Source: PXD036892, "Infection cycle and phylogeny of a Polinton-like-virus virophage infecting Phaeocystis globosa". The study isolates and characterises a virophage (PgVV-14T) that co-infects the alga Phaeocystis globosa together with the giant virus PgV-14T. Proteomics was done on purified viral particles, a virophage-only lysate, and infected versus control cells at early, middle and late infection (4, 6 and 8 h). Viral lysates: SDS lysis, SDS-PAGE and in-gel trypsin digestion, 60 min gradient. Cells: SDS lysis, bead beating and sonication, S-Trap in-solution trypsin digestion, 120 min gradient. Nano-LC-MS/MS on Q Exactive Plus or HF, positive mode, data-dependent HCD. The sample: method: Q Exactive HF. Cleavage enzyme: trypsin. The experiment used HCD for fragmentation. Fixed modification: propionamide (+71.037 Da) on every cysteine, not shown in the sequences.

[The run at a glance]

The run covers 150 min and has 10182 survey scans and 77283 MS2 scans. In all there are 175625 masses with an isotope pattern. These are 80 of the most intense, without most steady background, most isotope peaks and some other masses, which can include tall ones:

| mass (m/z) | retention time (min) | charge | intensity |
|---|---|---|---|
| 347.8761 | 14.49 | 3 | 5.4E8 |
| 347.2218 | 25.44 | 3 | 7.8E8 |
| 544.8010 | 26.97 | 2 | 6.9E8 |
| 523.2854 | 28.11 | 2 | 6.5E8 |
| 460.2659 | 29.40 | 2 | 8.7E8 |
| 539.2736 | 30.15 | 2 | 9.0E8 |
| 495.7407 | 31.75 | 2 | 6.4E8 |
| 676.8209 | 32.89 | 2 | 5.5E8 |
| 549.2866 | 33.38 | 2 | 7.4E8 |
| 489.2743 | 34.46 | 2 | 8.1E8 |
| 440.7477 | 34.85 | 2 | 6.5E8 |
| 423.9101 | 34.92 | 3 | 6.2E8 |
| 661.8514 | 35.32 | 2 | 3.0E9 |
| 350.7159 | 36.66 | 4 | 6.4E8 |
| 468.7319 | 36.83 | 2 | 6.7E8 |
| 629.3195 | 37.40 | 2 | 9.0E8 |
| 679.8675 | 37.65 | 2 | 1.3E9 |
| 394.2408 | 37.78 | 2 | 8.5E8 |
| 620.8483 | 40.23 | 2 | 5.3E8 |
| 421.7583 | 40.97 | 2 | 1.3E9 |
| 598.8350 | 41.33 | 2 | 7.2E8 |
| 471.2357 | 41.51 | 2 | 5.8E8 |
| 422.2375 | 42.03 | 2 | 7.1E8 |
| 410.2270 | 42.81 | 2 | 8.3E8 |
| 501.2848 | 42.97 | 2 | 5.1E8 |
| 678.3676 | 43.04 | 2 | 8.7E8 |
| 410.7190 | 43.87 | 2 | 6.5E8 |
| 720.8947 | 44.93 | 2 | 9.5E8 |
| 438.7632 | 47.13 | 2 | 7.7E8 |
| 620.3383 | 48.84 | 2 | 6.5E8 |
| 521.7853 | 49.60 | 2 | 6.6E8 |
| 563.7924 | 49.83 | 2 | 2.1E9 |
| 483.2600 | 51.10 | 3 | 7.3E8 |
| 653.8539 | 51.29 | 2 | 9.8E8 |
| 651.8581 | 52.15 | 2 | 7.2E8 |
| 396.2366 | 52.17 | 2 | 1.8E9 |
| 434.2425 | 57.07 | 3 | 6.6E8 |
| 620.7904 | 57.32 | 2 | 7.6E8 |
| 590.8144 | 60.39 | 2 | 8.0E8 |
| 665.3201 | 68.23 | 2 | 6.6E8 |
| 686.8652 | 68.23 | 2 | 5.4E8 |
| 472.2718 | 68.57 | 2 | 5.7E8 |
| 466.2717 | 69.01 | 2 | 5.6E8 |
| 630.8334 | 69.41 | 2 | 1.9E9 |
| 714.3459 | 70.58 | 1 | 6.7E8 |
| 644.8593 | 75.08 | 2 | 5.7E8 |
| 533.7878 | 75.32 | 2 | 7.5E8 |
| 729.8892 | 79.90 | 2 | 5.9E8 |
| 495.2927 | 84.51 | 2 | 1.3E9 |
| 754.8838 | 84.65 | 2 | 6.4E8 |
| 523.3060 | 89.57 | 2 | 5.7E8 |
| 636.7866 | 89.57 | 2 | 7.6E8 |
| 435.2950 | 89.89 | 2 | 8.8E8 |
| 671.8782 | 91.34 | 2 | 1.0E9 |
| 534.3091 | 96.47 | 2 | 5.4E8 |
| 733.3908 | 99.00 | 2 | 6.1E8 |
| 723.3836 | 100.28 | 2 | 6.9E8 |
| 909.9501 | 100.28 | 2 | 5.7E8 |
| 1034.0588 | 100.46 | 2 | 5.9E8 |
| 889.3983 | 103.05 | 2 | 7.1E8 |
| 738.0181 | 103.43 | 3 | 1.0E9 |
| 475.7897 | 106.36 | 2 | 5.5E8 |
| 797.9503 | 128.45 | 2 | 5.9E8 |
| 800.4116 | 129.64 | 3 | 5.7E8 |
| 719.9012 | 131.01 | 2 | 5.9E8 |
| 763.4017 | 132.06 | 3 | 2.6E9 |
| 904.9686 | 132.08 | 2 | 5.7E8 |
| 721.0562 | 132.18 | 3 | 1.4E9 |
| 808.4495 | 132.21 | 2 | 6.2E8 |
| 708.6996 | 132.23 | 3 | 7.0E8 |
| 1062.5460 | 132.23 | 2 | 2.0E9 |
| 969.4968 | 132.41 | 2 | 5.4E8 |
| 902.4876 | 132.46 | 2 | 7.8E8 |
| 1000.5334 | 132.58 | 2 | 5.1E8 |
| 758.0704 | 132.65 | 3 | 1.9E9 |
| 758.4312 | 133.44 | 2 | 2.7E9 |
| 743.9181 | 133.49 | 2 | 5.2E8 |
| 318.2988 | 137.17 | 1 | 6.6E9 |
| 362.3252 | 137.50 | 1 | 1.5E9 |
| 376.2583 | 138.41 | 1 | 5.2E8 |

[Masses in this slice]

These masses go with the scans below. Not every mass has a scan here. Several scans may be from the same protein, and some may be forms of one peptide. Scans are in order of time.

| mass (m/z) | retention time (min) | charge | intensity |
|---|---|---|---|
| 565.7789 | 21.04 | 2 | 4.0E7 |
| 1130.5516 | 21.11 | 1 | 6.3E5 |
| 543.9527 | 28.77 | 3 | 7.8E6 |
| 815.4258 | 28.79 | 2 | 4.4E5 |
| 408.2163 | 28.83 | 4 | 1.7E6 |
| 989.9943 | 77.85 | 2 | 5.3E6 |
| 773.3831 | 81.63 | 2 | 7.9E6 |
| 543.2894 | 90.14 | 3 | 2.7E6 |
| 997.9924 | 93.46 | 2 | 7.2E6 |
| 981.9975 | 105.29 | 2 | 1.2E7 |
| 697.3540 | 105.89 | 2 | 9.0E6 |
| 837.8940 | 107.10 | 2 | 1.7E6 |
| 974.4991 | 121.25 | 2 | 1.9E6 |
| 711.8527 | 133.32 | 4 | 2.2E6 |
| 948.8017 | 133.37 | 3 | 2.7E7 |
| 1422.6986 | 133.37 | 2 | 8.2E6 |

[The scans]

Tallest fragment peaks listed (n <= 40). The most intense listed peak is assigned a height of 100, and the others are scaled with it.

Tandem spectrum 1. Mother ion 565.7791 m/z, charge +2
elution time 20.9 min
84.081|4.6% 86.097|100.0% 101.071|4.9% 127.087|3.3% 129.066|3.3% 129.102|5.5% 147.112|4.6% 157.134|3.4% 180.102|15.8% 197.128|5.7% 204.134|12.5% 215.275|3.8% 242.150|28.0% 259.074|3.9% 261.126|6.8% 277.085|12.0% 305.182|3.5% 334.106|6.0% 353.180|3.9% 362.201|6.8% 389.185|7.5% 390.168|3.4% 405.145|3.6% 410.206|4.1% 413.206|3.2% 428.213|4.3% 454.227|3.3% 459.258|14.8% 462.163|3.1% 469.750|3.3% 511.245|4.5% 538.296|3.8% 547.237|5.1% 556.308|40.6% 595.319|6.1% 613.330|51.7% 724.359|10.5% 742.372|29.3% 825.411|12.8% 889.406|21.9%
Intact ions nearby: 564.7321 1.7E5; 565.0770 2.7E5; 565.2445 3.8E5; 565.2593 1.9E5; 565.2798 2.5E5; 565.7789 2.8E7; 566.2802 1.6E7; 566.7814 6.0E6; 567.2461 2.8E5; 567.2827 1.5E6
Ion assignments: y1 +K (147.112); y2 +G (204.134); y3 +T (305.182); y4 +G (362.201); y5 +P (459.258); y6 +P (556.308); y7 +G (613.330); y8 +E (742.372); y9 +M(ox) (889.406); b2 +GA (129.066); b3 +I (242.150); b4 +M(ox) (389.185); y1-H2O (129.102); y6-H2O (538.296); y7-H2O (595.319); y8-H2O (724.359); y9-CH4SO (825.411); b5-CH4SO (454.227); a2 (101.071); int. M(ox)E-H2O (259.074); int. IM(ox) (261.126); int. M(ox)E (277.085); int. M(ox)EG (334.106); int. PPGT (353.180); int. IM(ox)E (390.168); imm(K-NH3) (84.081); imm(L/I) (86.097)
Likeliest peptide: GAIM(ox)EGPPGTGK
Match probability: 99%

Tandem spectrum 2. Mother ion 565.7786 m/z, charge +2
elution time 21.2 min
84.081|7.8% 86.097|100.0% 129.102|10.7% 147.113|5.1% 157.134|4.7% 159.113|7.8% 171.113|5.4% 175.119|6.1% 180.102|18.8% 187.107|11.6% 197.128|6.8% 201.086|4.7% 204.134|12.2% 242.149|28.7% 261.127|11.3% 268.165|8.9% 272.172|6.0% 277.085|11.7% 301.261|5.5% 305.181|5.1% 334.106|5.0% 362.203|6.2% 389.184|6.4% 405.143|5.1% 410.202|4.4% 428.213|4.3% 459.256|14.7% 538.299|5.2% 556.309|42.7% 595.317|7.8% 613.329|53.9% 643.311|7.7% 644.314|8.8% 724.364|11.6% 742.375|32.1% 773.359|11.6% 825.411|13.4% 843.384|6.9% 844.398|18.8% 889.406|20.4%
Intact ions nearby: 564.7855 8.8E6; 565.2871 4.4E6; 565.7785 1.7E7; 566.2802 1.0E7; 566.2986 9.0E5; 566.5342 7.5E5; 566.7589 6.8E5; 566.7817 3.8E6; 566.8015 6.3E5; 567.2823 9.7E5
Same precursor as scan 1 and at about the same time. The peaks in common include scan 1's y2, y3, y4, y5, y6, y7, y8 and y9.
Ion assignments: y1 +K (147.113); y2 +G (204.134); y3 +T (305.181); y4 +G (362.203); y5 +P (459.256); y6 +P (556.309); y7 +G (613.329); y8 +E (742.375); y9 +M(ox) (889.406); b3 +GAI (242.149); b4 +M(ox) (389.184); y1-H2O (129.102); y2-NH3 (187.107); y6-H2O (538.299); y7-H2O (595.317); y8-H2O (724.364); y9-CH4SO (825.411); int. IM(ox) (261.127); int. M(ox)E (277.085); int. M(ox)EG (334.106); int. PPGTG (410.202); imm(K-NH3) (84.081); imm(L/I) (86.097)
Likeliest peptide: GAIM(ox)EGPPGTGK
Match probability: 99%

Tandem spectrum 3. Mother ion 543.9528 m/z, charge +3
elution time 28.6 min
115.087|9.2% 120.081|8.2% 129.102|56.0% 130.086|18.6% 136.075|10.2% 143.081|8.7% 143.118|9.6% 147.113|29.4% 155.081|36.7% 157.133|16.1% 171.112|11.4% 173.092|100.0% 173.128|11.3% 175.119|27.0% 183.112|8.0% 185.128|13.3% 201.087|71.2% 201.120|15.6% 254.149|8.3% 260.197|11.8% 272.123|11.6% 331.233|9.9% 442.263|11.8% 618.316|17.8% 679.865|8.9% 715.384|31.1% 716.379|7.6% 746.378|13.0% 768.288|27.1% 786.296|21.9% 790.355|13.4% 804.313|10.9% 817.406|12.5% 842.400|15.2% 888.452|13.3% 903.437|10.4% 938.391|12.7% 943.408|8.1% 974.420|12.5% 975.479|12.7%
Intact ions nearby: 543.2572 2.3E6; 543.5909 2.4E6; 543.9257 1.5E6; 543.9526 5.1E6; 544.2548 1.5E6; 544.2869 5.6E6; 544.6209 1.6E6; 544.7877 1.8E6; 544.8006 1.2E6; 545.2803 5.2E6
Ion assignments: y1 +K (147.113); y2 +L (260.197); y3 +A (331.233); y12^2 (679.865); y13^2 +A (715.384); b2 +AE (201.087); b3 +A (272.123); b9 (943.408); y1-H2O (129.102); y1-NH3 (130.086); y4-H2O (442.263); a2 (173.092); int. AA-CO (115.087); int. AA (143.081); int. AL-CO (157.133); int. AL (185.128)
Likeliest peptide: AEAAGREEEVKEALK
Match probability: 90%

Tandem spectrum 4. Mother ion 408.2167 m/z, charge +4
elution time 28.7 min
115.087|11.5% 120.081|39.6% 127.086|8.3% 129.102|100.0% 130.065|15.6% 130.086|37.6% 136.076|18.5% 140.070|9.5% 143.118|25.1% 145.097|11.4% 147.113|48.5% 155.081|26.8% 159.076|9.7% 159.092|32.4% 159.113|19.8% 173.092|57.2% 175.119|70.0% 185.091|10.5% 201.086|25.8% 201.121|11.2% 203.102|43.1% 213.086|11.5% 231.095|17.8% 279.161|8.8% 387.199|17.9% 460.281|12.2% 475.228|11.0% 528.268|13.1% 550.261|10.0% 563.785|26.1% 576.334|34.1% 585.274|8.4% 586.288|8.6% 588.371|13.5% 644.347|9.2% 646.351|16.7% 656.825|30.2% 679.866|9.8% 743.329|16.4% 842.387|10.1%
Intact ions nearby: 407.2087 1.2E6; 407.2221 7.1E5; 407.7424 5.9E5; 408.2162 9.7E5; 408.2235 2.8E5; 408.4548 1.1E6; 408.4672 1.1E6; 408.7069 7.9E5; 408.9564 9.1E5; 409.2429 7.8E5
Same neutral mass as scan 3, in a different charge state and at about the same time. Recurring here: scan 3's b2, y1 and y12^2.
Ion assignments: y1 +K (147.113); y4 +EAL (460.281); y5 +K (588.371); y11^2 (644.347); y12^2 +A (679.866); b2 +AE (201.086); y1-H2O (129.102); y1-NH3 (130.086); a2 (173.092)
Likeliest peptide: AEAAGREEEVKEALK
Match probability: 90%

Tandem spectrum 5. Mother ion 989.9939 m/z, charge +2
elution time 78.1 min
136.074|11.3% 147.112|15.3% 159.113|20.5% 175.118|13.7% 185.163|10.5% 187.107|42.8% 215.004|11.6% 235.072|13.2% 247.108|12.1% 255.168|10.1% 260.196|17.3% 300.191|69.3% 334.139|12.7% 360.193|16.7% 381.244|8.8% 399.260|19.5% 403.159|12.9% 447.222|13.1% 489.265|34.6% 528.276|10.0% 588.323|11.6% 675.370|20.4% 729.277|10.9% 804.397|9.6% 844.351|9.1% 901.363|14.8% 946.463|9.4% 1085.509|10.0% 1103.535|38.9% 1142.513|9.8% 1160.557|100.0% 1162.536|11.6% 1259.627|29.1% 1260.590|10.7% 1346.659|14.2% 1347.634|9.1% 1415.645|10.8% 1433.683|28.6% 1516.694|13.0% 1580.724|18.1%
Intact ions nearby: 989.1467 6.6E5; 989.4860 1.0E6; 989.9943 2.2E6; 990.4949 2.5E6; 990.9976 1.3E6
Ion assignments: y1 +K (147.112); y2 +I (260.196); y5 +GGD (489.265); y7 +SV (675.370); y10 +PW(ox)E (1103.535); y11 +G (1160.557); y12 +V (1259.627); y13 +S (1346.659); y14 +S (1433.683); y15 +M(ox) (1580.724); b2 +SV (187.107); b3 +L (300.191); b4 +V (399.260); b4-H2O (381.244); a2 (159.113); int. LVM(ox) (360.193)
Likeliest peptide: SVLVM(ox)SSVGPW(ox)ESVGGDIK
Match probability: 60%
Other contenders: SVLVM(ox)SSVGP(ox)WESVGGDIK, probability 15%; anything else, probability 25%

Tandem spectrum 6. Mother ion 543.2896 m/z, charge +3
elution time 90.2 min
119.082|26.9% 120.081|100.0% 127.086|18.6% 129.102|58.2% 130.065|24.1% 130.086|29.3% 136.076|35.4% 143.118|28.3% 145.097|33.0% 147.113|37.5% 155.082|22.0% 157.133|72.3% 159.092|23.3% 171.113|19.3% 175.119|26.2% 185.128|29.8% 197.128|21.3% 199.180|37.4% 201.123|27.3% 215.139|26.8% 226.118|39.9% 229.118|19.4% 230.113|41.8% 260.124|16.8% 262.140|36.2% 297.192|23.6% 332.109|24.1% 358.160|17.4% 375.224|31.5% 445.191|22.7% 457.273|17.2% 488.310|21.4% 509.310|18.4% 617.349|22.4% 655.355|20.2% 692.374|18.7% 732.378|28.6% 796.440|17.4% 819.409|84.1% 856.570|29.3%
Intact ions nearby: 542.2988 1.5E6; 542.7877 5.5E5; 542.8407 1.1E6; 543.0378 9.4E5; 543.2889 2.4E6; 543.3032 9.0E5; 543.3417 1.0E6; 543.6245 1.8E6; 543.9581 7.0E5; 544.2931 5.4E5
Ion assignments: y1 +K (147.113); y2 +D (262.140); y3 +L (375.224); y4 +L (488.310); y5 +E (617.349); y6 +D (732.378); y7 +S (819.409); b2 +AL (185.128); b6 (509.310); y1-H2O (129.102); y1-NH3 (130.086); b9-H2O (692.374); a2 (157.133); int. GPA (226.118); int. SDE (332.109); int. DEL (358.160); int. SDEL (445.191)
Likeliest peptide: ALGPAVGGSVSDELLDK
Match probability: 99%

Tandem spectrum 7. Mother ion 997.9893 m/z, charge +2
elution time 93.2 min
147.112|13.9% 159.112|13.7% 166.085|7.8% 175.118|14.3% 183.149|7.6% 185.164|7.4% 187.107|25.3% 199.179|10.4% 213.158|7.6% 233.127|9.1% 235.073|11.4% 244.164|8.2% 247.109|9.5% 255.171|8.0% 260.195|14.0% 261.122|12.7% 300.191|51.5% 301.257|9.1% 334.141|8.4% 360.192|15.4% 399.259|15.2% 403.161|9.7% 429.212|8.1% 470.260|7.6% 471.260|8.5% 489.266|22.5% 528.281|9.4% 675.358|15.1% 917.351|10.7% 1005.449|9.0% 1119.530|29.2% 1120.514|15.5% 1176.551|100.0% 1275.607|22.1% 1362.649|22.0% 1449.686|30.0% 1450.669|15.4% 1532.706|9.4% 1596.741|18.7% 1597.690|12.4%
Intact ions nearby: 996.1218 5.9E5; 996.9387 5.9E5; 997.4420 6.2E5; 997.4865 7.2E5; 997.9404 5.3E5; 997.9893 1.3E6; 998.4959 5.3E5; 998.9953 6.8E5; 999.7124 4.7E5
Ion assignments: y1 +K (147.112); y2 +I (260.195); y5 +GGD (489.266); y10 (1119.530); y11 +G (1176.551); y12 +V (1275.607); y13 +S (1362.649); y14 +S (1449.686); b2 +SV (187.107); b3 +L (300.191); b4 +V (399.259); y5-H2O (471.260); y9-NH3 (1005.449); b5-H2O (528.281); a2 (159.112); int. VL-CO (185.164); int. VL (213.158); int. M(ox)S (235.073); int. VM(ox) (247.109); int. VM(ox)S (334.141); int. LVM(ox) (360.192)
Likeliest peptide: SVLVM(ox)SSVGPW(diox)ESVGGDIK
Match probability: 85%
Other contenders: anything else, probability 15%

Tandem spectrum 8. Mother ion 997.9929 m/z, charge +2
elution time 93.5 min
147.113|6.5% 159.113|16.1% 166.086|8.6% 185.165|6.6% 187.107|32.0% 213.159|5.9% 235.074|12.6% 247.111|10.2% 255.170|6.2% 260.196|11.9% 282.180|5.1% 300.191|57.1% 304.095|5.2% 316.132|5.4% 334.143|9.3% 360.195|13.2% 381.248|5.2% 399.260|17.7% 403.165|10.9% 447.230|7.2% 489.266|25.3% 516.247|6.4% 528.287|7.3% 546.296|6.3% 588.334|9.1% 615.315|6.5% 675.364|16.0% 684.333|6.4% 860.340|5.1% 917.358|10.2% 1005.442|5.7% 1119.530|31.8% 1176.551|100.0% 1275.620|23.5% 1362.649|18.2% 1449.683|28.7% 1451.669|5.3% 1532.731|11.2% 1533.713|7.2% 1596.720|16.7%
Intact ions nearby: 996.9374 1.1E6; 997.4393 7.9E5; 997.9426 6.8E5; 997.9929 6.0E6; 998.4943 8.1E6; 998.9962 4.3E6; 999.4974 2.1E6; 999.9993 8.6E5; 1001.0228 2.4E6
The same precursor as scan 7 and at about the same time. Shared peaks include that scan's y1, y2, y5, y10, y11, y12, y13 and y14.
Ion assignments: y1 +K (147.113); y2 +I (260.196); y5 +GGD (489.266); y6 +V (588.334); y7 +S (675.364); y10 +PW(diox)E (1119.530); y11 +G (1176.551); y12 +V (1275.620); y13 +S (1362.649); y14 +S (1449.683); y15 +M(ox) (1596.720); b2 +SV (187.107); b3 +L (300.191); b4 +V (399.260); b5 +M(ox) (546.296); y9-NH3 (1005.442); b3-H2O (282.180); b4-H2O (381.248); b5-H2O (528.287); b6-H2O (615.315); a2 (159.113); int. VL-CO (185.165); int. VL (213.159); int. M(ox)S (235.074); int. VM(ox) (247.111); int. PW(diox) (316.132); int. VM(ox)S (334.143); int. LVM(ox) (360.195); int. LVM(ox)S (447.230)
Likeliest peptide: SVLVM(ox)SSVGPW(diox)ESVGGDIK
Match probability: 85%
Other contenders: anything else, probability 15%

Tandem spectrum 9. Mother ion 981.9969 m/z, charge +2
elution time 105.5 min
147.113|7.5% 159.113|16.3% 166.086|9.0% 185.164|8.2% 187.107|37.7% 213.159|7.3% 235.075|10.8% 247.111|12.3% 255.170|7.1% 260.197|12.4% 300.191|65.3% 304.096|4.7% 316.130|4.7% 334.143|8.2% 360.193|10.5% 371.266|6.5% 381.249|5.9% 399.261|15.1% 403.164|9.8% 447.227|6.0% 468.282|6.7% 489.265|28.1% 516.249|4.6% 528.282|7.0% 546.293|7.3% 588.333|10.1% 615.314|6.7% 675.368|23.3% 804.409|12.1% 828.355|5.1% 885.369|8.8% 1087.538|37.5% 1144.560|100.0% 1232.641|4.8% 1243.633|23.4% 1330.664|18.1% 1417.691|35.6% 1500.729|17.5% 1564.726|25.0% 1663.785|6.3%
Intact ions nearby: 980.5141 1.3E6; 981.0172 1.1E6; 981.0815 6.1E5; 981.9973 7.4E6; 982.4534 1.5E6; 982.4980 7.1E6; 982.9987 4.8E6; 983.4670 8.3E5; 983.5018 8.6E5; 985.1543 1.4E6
Relative to scan 7, this peptide measures about 31.98 Da lighter. Recurring here: that scan's b2, b3, b4, y1, y2 and y5. Shifted by that mass: scan 7's y10 to 1087.538, y11 to 1144.560, y12 to 1243.633, y13 to 1330.664, y14 to 1417.691.
Ion assignments: y1 +K (147.113); y2 +I (260.197); y5 +GGD (489.265); y6 +V (588.333); y7 +S (675.368); y8 +E (804.409); y10 +PW (1087.538); y11 +G (1144.560); y12 +V (1243.633); y13 +S (1330.664); y14 +S (1417.691); y15 +M(ox) (1564.726); y16 +V (1663.785); b2 +SV (187.107); b3 +L (300.191); b4 +V (399.261); b5 +M(ox) (546.293); y15-CH4SO (1500.729); b4-H2O (381.249); b5-H2O (528.282); b6-H2O (615.314); a2 (159.113); a4 (371.266); int. VL-CO (185.164); int. VL (213.159); int. M(ox)S (235.075); int. VM(ox) (247.111); int. WE (316.130); int. VM(ox)S (334.143); int. LVM(ox) (360.193); int. LVM(ox)S (447.227)
Likeliest peptide: SVLVM(ox)SSVGPWESVGGDIK
Match probability: 99%

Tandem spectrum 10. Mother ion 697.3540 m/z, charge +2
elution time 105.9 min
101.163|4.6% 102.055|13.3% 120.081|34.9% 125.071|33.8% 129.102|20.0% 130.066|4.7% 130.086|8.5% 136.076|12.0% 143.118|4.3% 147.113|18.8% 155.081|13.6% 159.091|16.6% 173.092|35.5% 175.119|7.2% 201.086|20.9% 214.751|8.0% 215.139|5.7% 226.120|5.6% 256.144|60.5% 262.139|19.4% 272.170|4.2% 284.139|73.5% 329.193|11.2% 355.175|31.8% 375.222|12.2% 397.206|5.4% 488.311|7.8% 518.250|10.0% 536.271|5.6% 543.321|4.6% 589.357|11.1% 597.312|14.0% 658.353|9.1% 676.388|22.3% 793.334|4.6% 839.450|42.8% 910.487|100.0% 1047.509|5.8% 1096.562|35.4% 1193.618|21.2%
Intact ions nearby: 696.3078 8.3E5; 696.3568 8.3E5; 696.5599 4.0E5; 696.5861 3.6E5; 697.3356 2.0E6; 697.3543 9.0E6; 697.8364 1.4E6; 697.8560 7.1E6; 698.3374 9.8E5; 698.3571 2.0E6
Ion assignments: y1 +K (147.113); y2 +D (262.139); y3 +L (375.222); y4 +L (488.311); y5 +T (589.357); y6 +S (676.388); y7 +Y (839.450); y8 +A (910.487); y9 +W (1096.562); y10 +P (1193.618); y10^2 (597.312); b2 +AE (201.086); y1-H2O (129.102); y1-NH3 (130.086); a2 (173.092); int. TL (215.139); int. PW-CO (256.144); int. PW (284.139); int. PWA (355.175); imm(E) (102.055); imm(Y) (136.076); imm(W) (159.091)
Likeliest peptide: AEPWAYSTLLDK
Match probability: 99%

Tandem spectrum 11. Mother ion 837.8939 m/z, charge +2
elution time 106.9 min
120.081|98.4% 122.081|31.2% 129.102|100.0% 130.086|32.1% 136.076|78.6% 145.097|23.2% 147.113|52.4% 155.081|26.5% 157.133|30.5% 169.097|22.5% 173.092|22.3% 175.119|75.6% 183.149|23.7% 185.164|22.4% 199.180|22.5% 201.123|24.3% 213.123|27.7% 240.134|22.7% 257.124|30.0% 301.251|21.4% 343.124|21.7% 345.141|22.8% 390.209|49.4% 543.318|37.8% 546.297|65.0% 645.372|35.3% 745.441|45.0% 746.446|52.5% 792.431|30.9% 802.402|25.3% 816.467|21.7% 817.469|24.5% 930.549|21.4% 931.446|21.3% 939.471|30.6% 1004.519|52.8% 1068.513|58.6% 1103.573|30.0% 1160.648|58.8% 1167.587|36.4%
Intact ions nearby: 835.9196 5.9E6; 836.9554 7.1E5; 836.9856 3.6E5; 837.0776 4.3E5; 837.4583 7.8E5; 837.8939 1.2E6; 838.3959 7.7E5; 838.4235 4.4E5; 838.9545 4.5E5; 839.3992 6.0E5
Ion assignments: y1 +R (175.119); y4 +GAS (390.209); y6 +GV (546.297); y7 +V (645.372); y8 +F (792.431); y9 +M(ox) (939.471); y10 +E (1068.513); y11 +V (1167.587); y10-CH4SO (1004.519); b4-H2O (343.124); imm(F) (120.081)
Likeliest peptide: SGSEFVEM(ox)FVGVGASR
Match probability: 99%

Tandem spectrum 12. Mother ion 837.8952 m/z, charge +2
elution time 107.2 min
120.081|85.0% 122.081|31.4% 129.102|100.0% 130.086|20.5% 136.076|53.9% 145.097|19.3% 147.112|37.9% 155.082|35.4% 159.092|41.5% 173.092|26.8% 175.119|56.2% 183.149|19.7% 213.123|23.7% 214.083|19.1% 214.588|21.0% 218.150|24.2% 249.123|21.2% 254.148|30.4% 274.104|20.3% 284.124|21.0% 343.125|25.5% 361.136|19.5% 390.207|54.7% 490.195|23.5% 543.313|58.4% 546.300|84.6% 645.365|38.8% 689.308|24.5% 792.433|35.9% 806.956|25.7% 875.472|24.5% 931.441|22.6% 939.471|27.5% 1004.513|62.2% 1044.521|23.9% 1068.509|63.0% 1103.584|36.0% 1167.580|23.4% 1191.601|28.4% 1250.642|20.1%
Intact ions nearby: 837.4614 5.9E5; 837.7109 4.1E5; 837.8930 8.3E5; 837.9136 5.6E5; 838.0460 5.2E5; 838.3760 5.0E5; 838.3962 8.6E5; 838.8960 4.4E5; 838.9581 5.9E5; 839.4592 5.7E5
Same precursor as scan 11 and at about the same time. The peaks in common include that scan's y1, y4, y6, y7, y8, y9, y10 and y11.
Ion assignments: y1 +R (175.119); y4 +GAS (390.207); y6 +GV (546.300); y7 +V (645.365); y8 +F (792.433); y9 +M(ox) (939.471); y10 +E (1068.509); y11 +V (1167.580); b4 (361.136); y9-CH4SO (875.472); y10-CH4SO (1004.513); y11-CH4SO (1103.584); y12-CH4SO (1250.642); b3-H2O (214.083); b4-H2O (343.125); b5-H2O (490.195); int. GSE (274.104); imm(F) (120.081)
Likeliest peptide: SGSEFVEM(ox)FVGVGASR
Match probability: 99%

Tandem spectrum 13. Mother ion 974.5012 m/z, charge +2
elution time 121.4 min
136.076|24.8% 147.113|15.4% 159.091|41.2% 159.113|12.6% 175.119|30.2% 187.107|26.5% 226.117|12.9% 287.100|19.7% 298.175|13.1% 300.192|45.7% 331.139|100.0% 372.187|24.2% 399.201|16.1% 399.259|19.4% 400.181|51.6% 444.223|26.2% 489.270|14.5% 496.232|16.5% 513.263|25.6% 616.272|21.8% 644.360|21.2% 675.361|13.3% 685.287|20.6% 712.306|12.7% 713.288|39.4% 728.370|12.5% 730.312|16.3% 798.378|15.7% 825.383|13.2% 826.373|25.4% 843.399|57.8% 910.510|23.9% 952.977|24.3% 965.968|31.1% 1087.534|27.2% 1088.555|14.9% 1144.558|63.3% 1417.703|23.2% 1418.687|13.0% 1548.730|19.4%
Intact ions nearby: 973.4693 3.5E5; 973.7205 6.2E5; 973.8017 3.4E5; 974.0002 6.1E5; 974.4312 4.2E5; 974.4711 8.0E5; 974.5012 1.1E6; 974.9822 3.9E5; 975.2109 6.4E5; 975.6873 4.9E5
Ion assignments: y1 +K (147.113); y5 (489.270); y7 +SV (675.361); y10 +PWE (1087.534); y11 +G (1144.558); y14 +SSV (1417.703); y15 +M (1548.730); b2 +SV (187.107); b3 +L (300.192); b4 +V (399.259); a2 (159.113); imm(W) (159.091)
Likeliest peptide: SVLVMSSVGPWESVGGDIK picked at isotope +1
Match probability: 99%

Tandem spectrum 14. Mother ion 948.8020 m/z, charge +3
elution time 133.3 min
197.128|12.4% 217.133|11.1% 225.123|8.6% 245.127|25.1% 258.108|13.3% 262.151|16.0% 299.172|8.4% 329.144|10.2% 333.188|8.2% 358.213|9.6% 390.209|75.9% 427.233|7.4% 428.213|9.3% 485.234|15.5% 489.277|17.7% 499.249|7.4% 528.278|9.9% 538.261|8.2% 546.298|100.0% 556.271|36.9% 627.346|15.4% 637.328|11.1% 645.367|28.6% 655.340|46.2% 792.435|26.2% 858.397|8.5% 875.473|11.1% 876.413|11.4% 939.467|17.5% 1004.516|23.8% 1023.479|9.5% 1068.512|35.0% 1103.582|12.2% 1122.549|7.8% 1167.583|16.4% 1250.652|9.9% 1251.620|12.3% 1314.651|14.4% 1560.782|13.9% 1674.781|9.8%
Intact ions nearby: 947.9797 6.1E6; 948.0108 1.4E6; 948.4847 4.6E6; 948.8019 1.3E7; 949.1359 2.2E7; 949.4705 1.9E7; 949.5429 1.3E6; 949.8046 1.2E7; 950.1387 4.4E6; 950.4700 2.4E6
Against scan 12, this peptide measures about 1169.61 Da heavier. Recurring here: scan 12's y4, y6, y7, y8, y9, y10 and y11.
Ion assignments: y2 +SR (262.151); y3 +A (333.188); y4 +G (390.209); y5 +V (489.277); y6 +G (546.298); y7 +V (645.367); y8 +F (792.435); y9 +M(ox) (939.467); y10 +E (1068.512); y11 +V (1167.583); y16 (1674.781); b4 (299.172); b5 +E (428.213); b6 +A (499.249); b7 +G (556.271); b8 +V (655.340); y2-NH3 (245.127); y9-CH4SO (875.473); y10-CH4SO (1004.516); y11-CH4SO (1103.582); y12-CH4SO (1250.652); b7-H2O (538.261); b8-H2O (637.328); a7 (528.278); a8 (627.346); int. VP (197.128); int. AGE (258.108); int. AGEA (329.144); int. PFI (358.213)
Likeliest peptide: AVAGEAGVPFISASGSEFVEM(ox)FVGVGASR
Match probability: 99%

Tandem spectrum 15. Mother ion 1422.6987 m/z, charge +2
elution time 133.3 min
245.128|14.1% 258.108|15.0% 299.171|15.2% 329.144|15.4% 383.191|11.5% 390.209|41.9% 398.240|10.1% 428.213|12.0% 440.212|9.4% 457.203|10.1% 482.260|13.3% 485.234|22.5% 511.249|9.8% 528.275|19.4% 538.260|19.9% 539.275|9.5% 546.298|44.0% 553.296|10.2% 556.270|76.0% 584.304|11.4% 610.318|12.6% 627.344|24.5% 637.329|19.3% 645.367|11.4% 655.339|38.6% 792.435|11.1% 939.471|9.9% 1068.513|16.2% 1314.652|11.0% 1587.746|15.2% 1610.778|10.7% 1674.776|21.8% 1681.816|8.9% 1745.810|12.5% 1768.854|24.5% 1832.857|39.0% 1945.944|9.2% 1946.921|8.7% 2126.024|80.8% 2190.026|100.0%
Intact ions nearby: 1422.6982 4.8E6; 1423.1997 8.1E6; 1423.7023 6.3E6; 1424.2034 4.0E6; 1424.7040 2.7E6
Same neutral mass as scan 14, in a different charge state and at about the same time. Shared peaks include that scan's b8, y4, y6, y7, y8, y9, y10 and y16.
Ion assignments: y4 (390.209); y6 +GV (546.298); y7 +V (645.367); y8 +F (792.435); y9 +M(ox) (939.471); y10 +E (1068.513); y15 (1587.746); y16 +S (1674.776); y17 +A (1745.810); y18 +S (1832.857); y19 +I (1945.944); b4 (299.171); b5 +E (428.213); b7 +AG (556.270); b8 +V (655.339); y16-CH4SO (1610.778); y17-CH4SO (1681.816); y18-CH4SO (1768.854); b7-H2O (538.260); b8-H2O (637.329); a7 (528.275); a8 (627.344); int. PF (245.128); int. AGE (258.108); int. AGEA (329.144)
Likeliest peptide: AVAGEAGVPFISASGSEFVEM(ox)FVGVGASR
Match probability: 98%

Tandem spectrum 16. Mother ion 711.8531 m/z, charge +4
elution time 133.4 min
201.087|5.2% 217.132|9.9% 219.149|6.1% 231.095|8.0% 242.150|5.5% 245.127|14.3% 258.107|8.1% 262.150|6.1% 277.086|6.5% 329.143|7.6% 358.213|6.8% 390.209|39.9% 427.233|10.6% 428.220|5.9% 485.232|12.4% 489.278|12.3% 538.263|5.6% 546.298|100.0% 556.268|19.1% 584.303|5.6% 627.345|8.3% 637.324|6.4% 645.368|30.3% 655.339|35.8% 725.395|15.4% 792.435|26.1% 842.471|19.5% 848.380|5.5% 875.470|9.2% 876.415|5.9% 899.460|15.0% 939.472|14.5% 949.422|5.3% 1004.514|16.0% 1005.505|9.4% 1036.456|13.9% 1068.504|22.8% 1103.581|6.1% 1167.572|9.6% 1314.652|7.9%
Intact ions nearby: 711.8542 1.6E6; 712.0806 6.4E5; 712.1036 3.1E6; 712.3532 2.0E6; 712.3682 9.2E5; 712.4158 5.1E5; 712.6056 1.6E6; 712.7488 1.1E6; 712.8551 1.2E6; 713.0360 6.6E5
Same neutral mass as scan 15, in a different charge state and at about the same time. Recurring here: that scan's b7, b8, y4, y6, y7, y8, y9 and y10.
Ion assignments: y2 +SR (262.150); y4 +GA (390.209); y5 +V (489.278); y6 +G (546.298); y7 +V (645.368); y8 +F (792.435); y9 +M(ox) (939.472); y10 +E (1068.504); y11 +V (1167.572); b3 +AVA (242.150); b7 (556.268); b8 +V (655.339); b10 +PF (899.460); b15 (1314.652); y2-NH3 (245.127); y9-CH4SO (875.470); y10-CH4SO (1004.514); y11-CH4SO (1103.581); b7-H2O (538.263); b8-H2O (637.324); a8 (627.345); int. EA (201.087); int. AGE (258.107); int. EM(ox) (277.086); int. AGEA (329.143); int. PFI (358.213)
Likeliest peptide: AVAGEAGVPFISASGSEFVEM(ox)FVGVGASR
Match probability: 99%

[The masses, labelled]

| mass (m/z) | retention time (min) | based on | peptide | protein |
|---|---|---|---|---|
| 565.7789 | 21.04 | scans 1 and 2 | GAIM(ox)EGPPGTGK | AAA+ ATPase domain-containing protein (A0A7S0EH16) |
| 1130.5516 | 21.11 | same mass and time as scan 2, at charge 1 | GAIM(ox)EGPPGTGK | AAA+ ATPase domain-containing protein (A0A7S0EH16) |
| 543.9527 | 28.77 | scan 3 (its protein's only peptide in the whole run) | AEAAGREEEVKEALK | aspartate--tRNA ligase (A0A7S0E792) (rests on one peptide) |
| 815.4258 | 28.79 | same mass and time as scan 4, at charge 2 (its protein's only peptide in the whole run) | AEAAGREEEVKEALK | aspartate--tRNA ligase (A0A7S0E792) (rests on one peptide) |
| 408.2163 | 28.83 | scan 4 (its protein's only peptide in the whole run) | AEAAGREEEVKEALK | aspartate--tRNA ligase (A0A7S0E792) (rests on one peptide) |
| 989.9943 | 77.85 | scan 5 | SVLVM(ox)SSVGPW(ox)ESVGGDIK (uncertain) | 4-hydroxy-4-methyl-2-oxoglutarate aldolase (A0A7S0EUQ9), if the peptide is right |
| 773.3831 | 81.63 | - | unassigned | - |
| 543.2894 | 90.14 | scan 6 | ALGPAVGGSVSDELLDK | 4-hydroxy-4-methyl-2-oxoglutarate aldolase (A0A7S0EUQ9) |
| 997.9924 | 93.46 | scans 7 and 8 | SVLVM(ox)SSVGPW(diox)ESVGGDIK | 4-hydroxy-4-methyl-2-oxoglutarate aldolase (A0A7S0EUQ9) |
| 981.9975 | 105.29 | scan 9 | SVLVM(ox)SSVGPWESVGGDIK | 4-hydroxy-4-methyl-2-oxoglutarate aldolase (A0A7S0EUQ9) |
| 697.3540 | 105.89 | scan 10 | AEPWAYSTLLDK | AAA+ ATPase domain-containing protein (A0A7S0EH16) |
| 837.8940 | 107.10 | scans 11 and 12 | SGSEFVEM(ox)FVGVGASR | AAA+ ATPase domain-containing protein (A0A7S0EH16) |
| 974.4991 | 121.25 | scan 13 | SVLVMSSVGPWESVGGDIK picked at isotope +1 | 4-hydroxy-4-methyl-2-oxoglutarate aldolase (A0A7S0EUQ9) |
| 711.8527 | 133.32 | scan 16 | AVAGEAGVPFISASGSEFVEM(ox)FVGVGASR | AAA+ ATPase domain-containing protein (A0A7S0EH16) |
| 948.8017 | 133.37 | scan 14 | AVAGEAGVPFISASGSEFVEM(ox)FVGVGASR | AAA+ ATPase domain-containing protein (A0A7S0EH16) |
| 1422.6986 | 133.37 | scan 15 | AVAGEAGVPFISASGSEFVEM(ox)FVGVGASR | AAA+ ATPase domain-containing protein (A0A7S0EH16) |

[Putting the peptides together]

- Scans 1, 2, 10, 11, 12, 14, 15 and 16: 4 peptides of AAA+ ATPase domain-containing protein (PANT1444_LOCUS8057, A0A7S0EH16, Phaeocystis antarctica). These scans cover residues 84-95, 258-269 and 275-303 of its 349 residues.
- Scans 6, 7, 8, 9 and 13: 2 peptides of 4-hydroxy-4-methyl-2-oxoglutarate aldolase (PANT1444_LOCUS11995, A0A7S0EUQ9, Phaeocystis antarctica). These scans cover residues 28-44 and 118-136 of its 341 residues. Scan 5 may belong here too.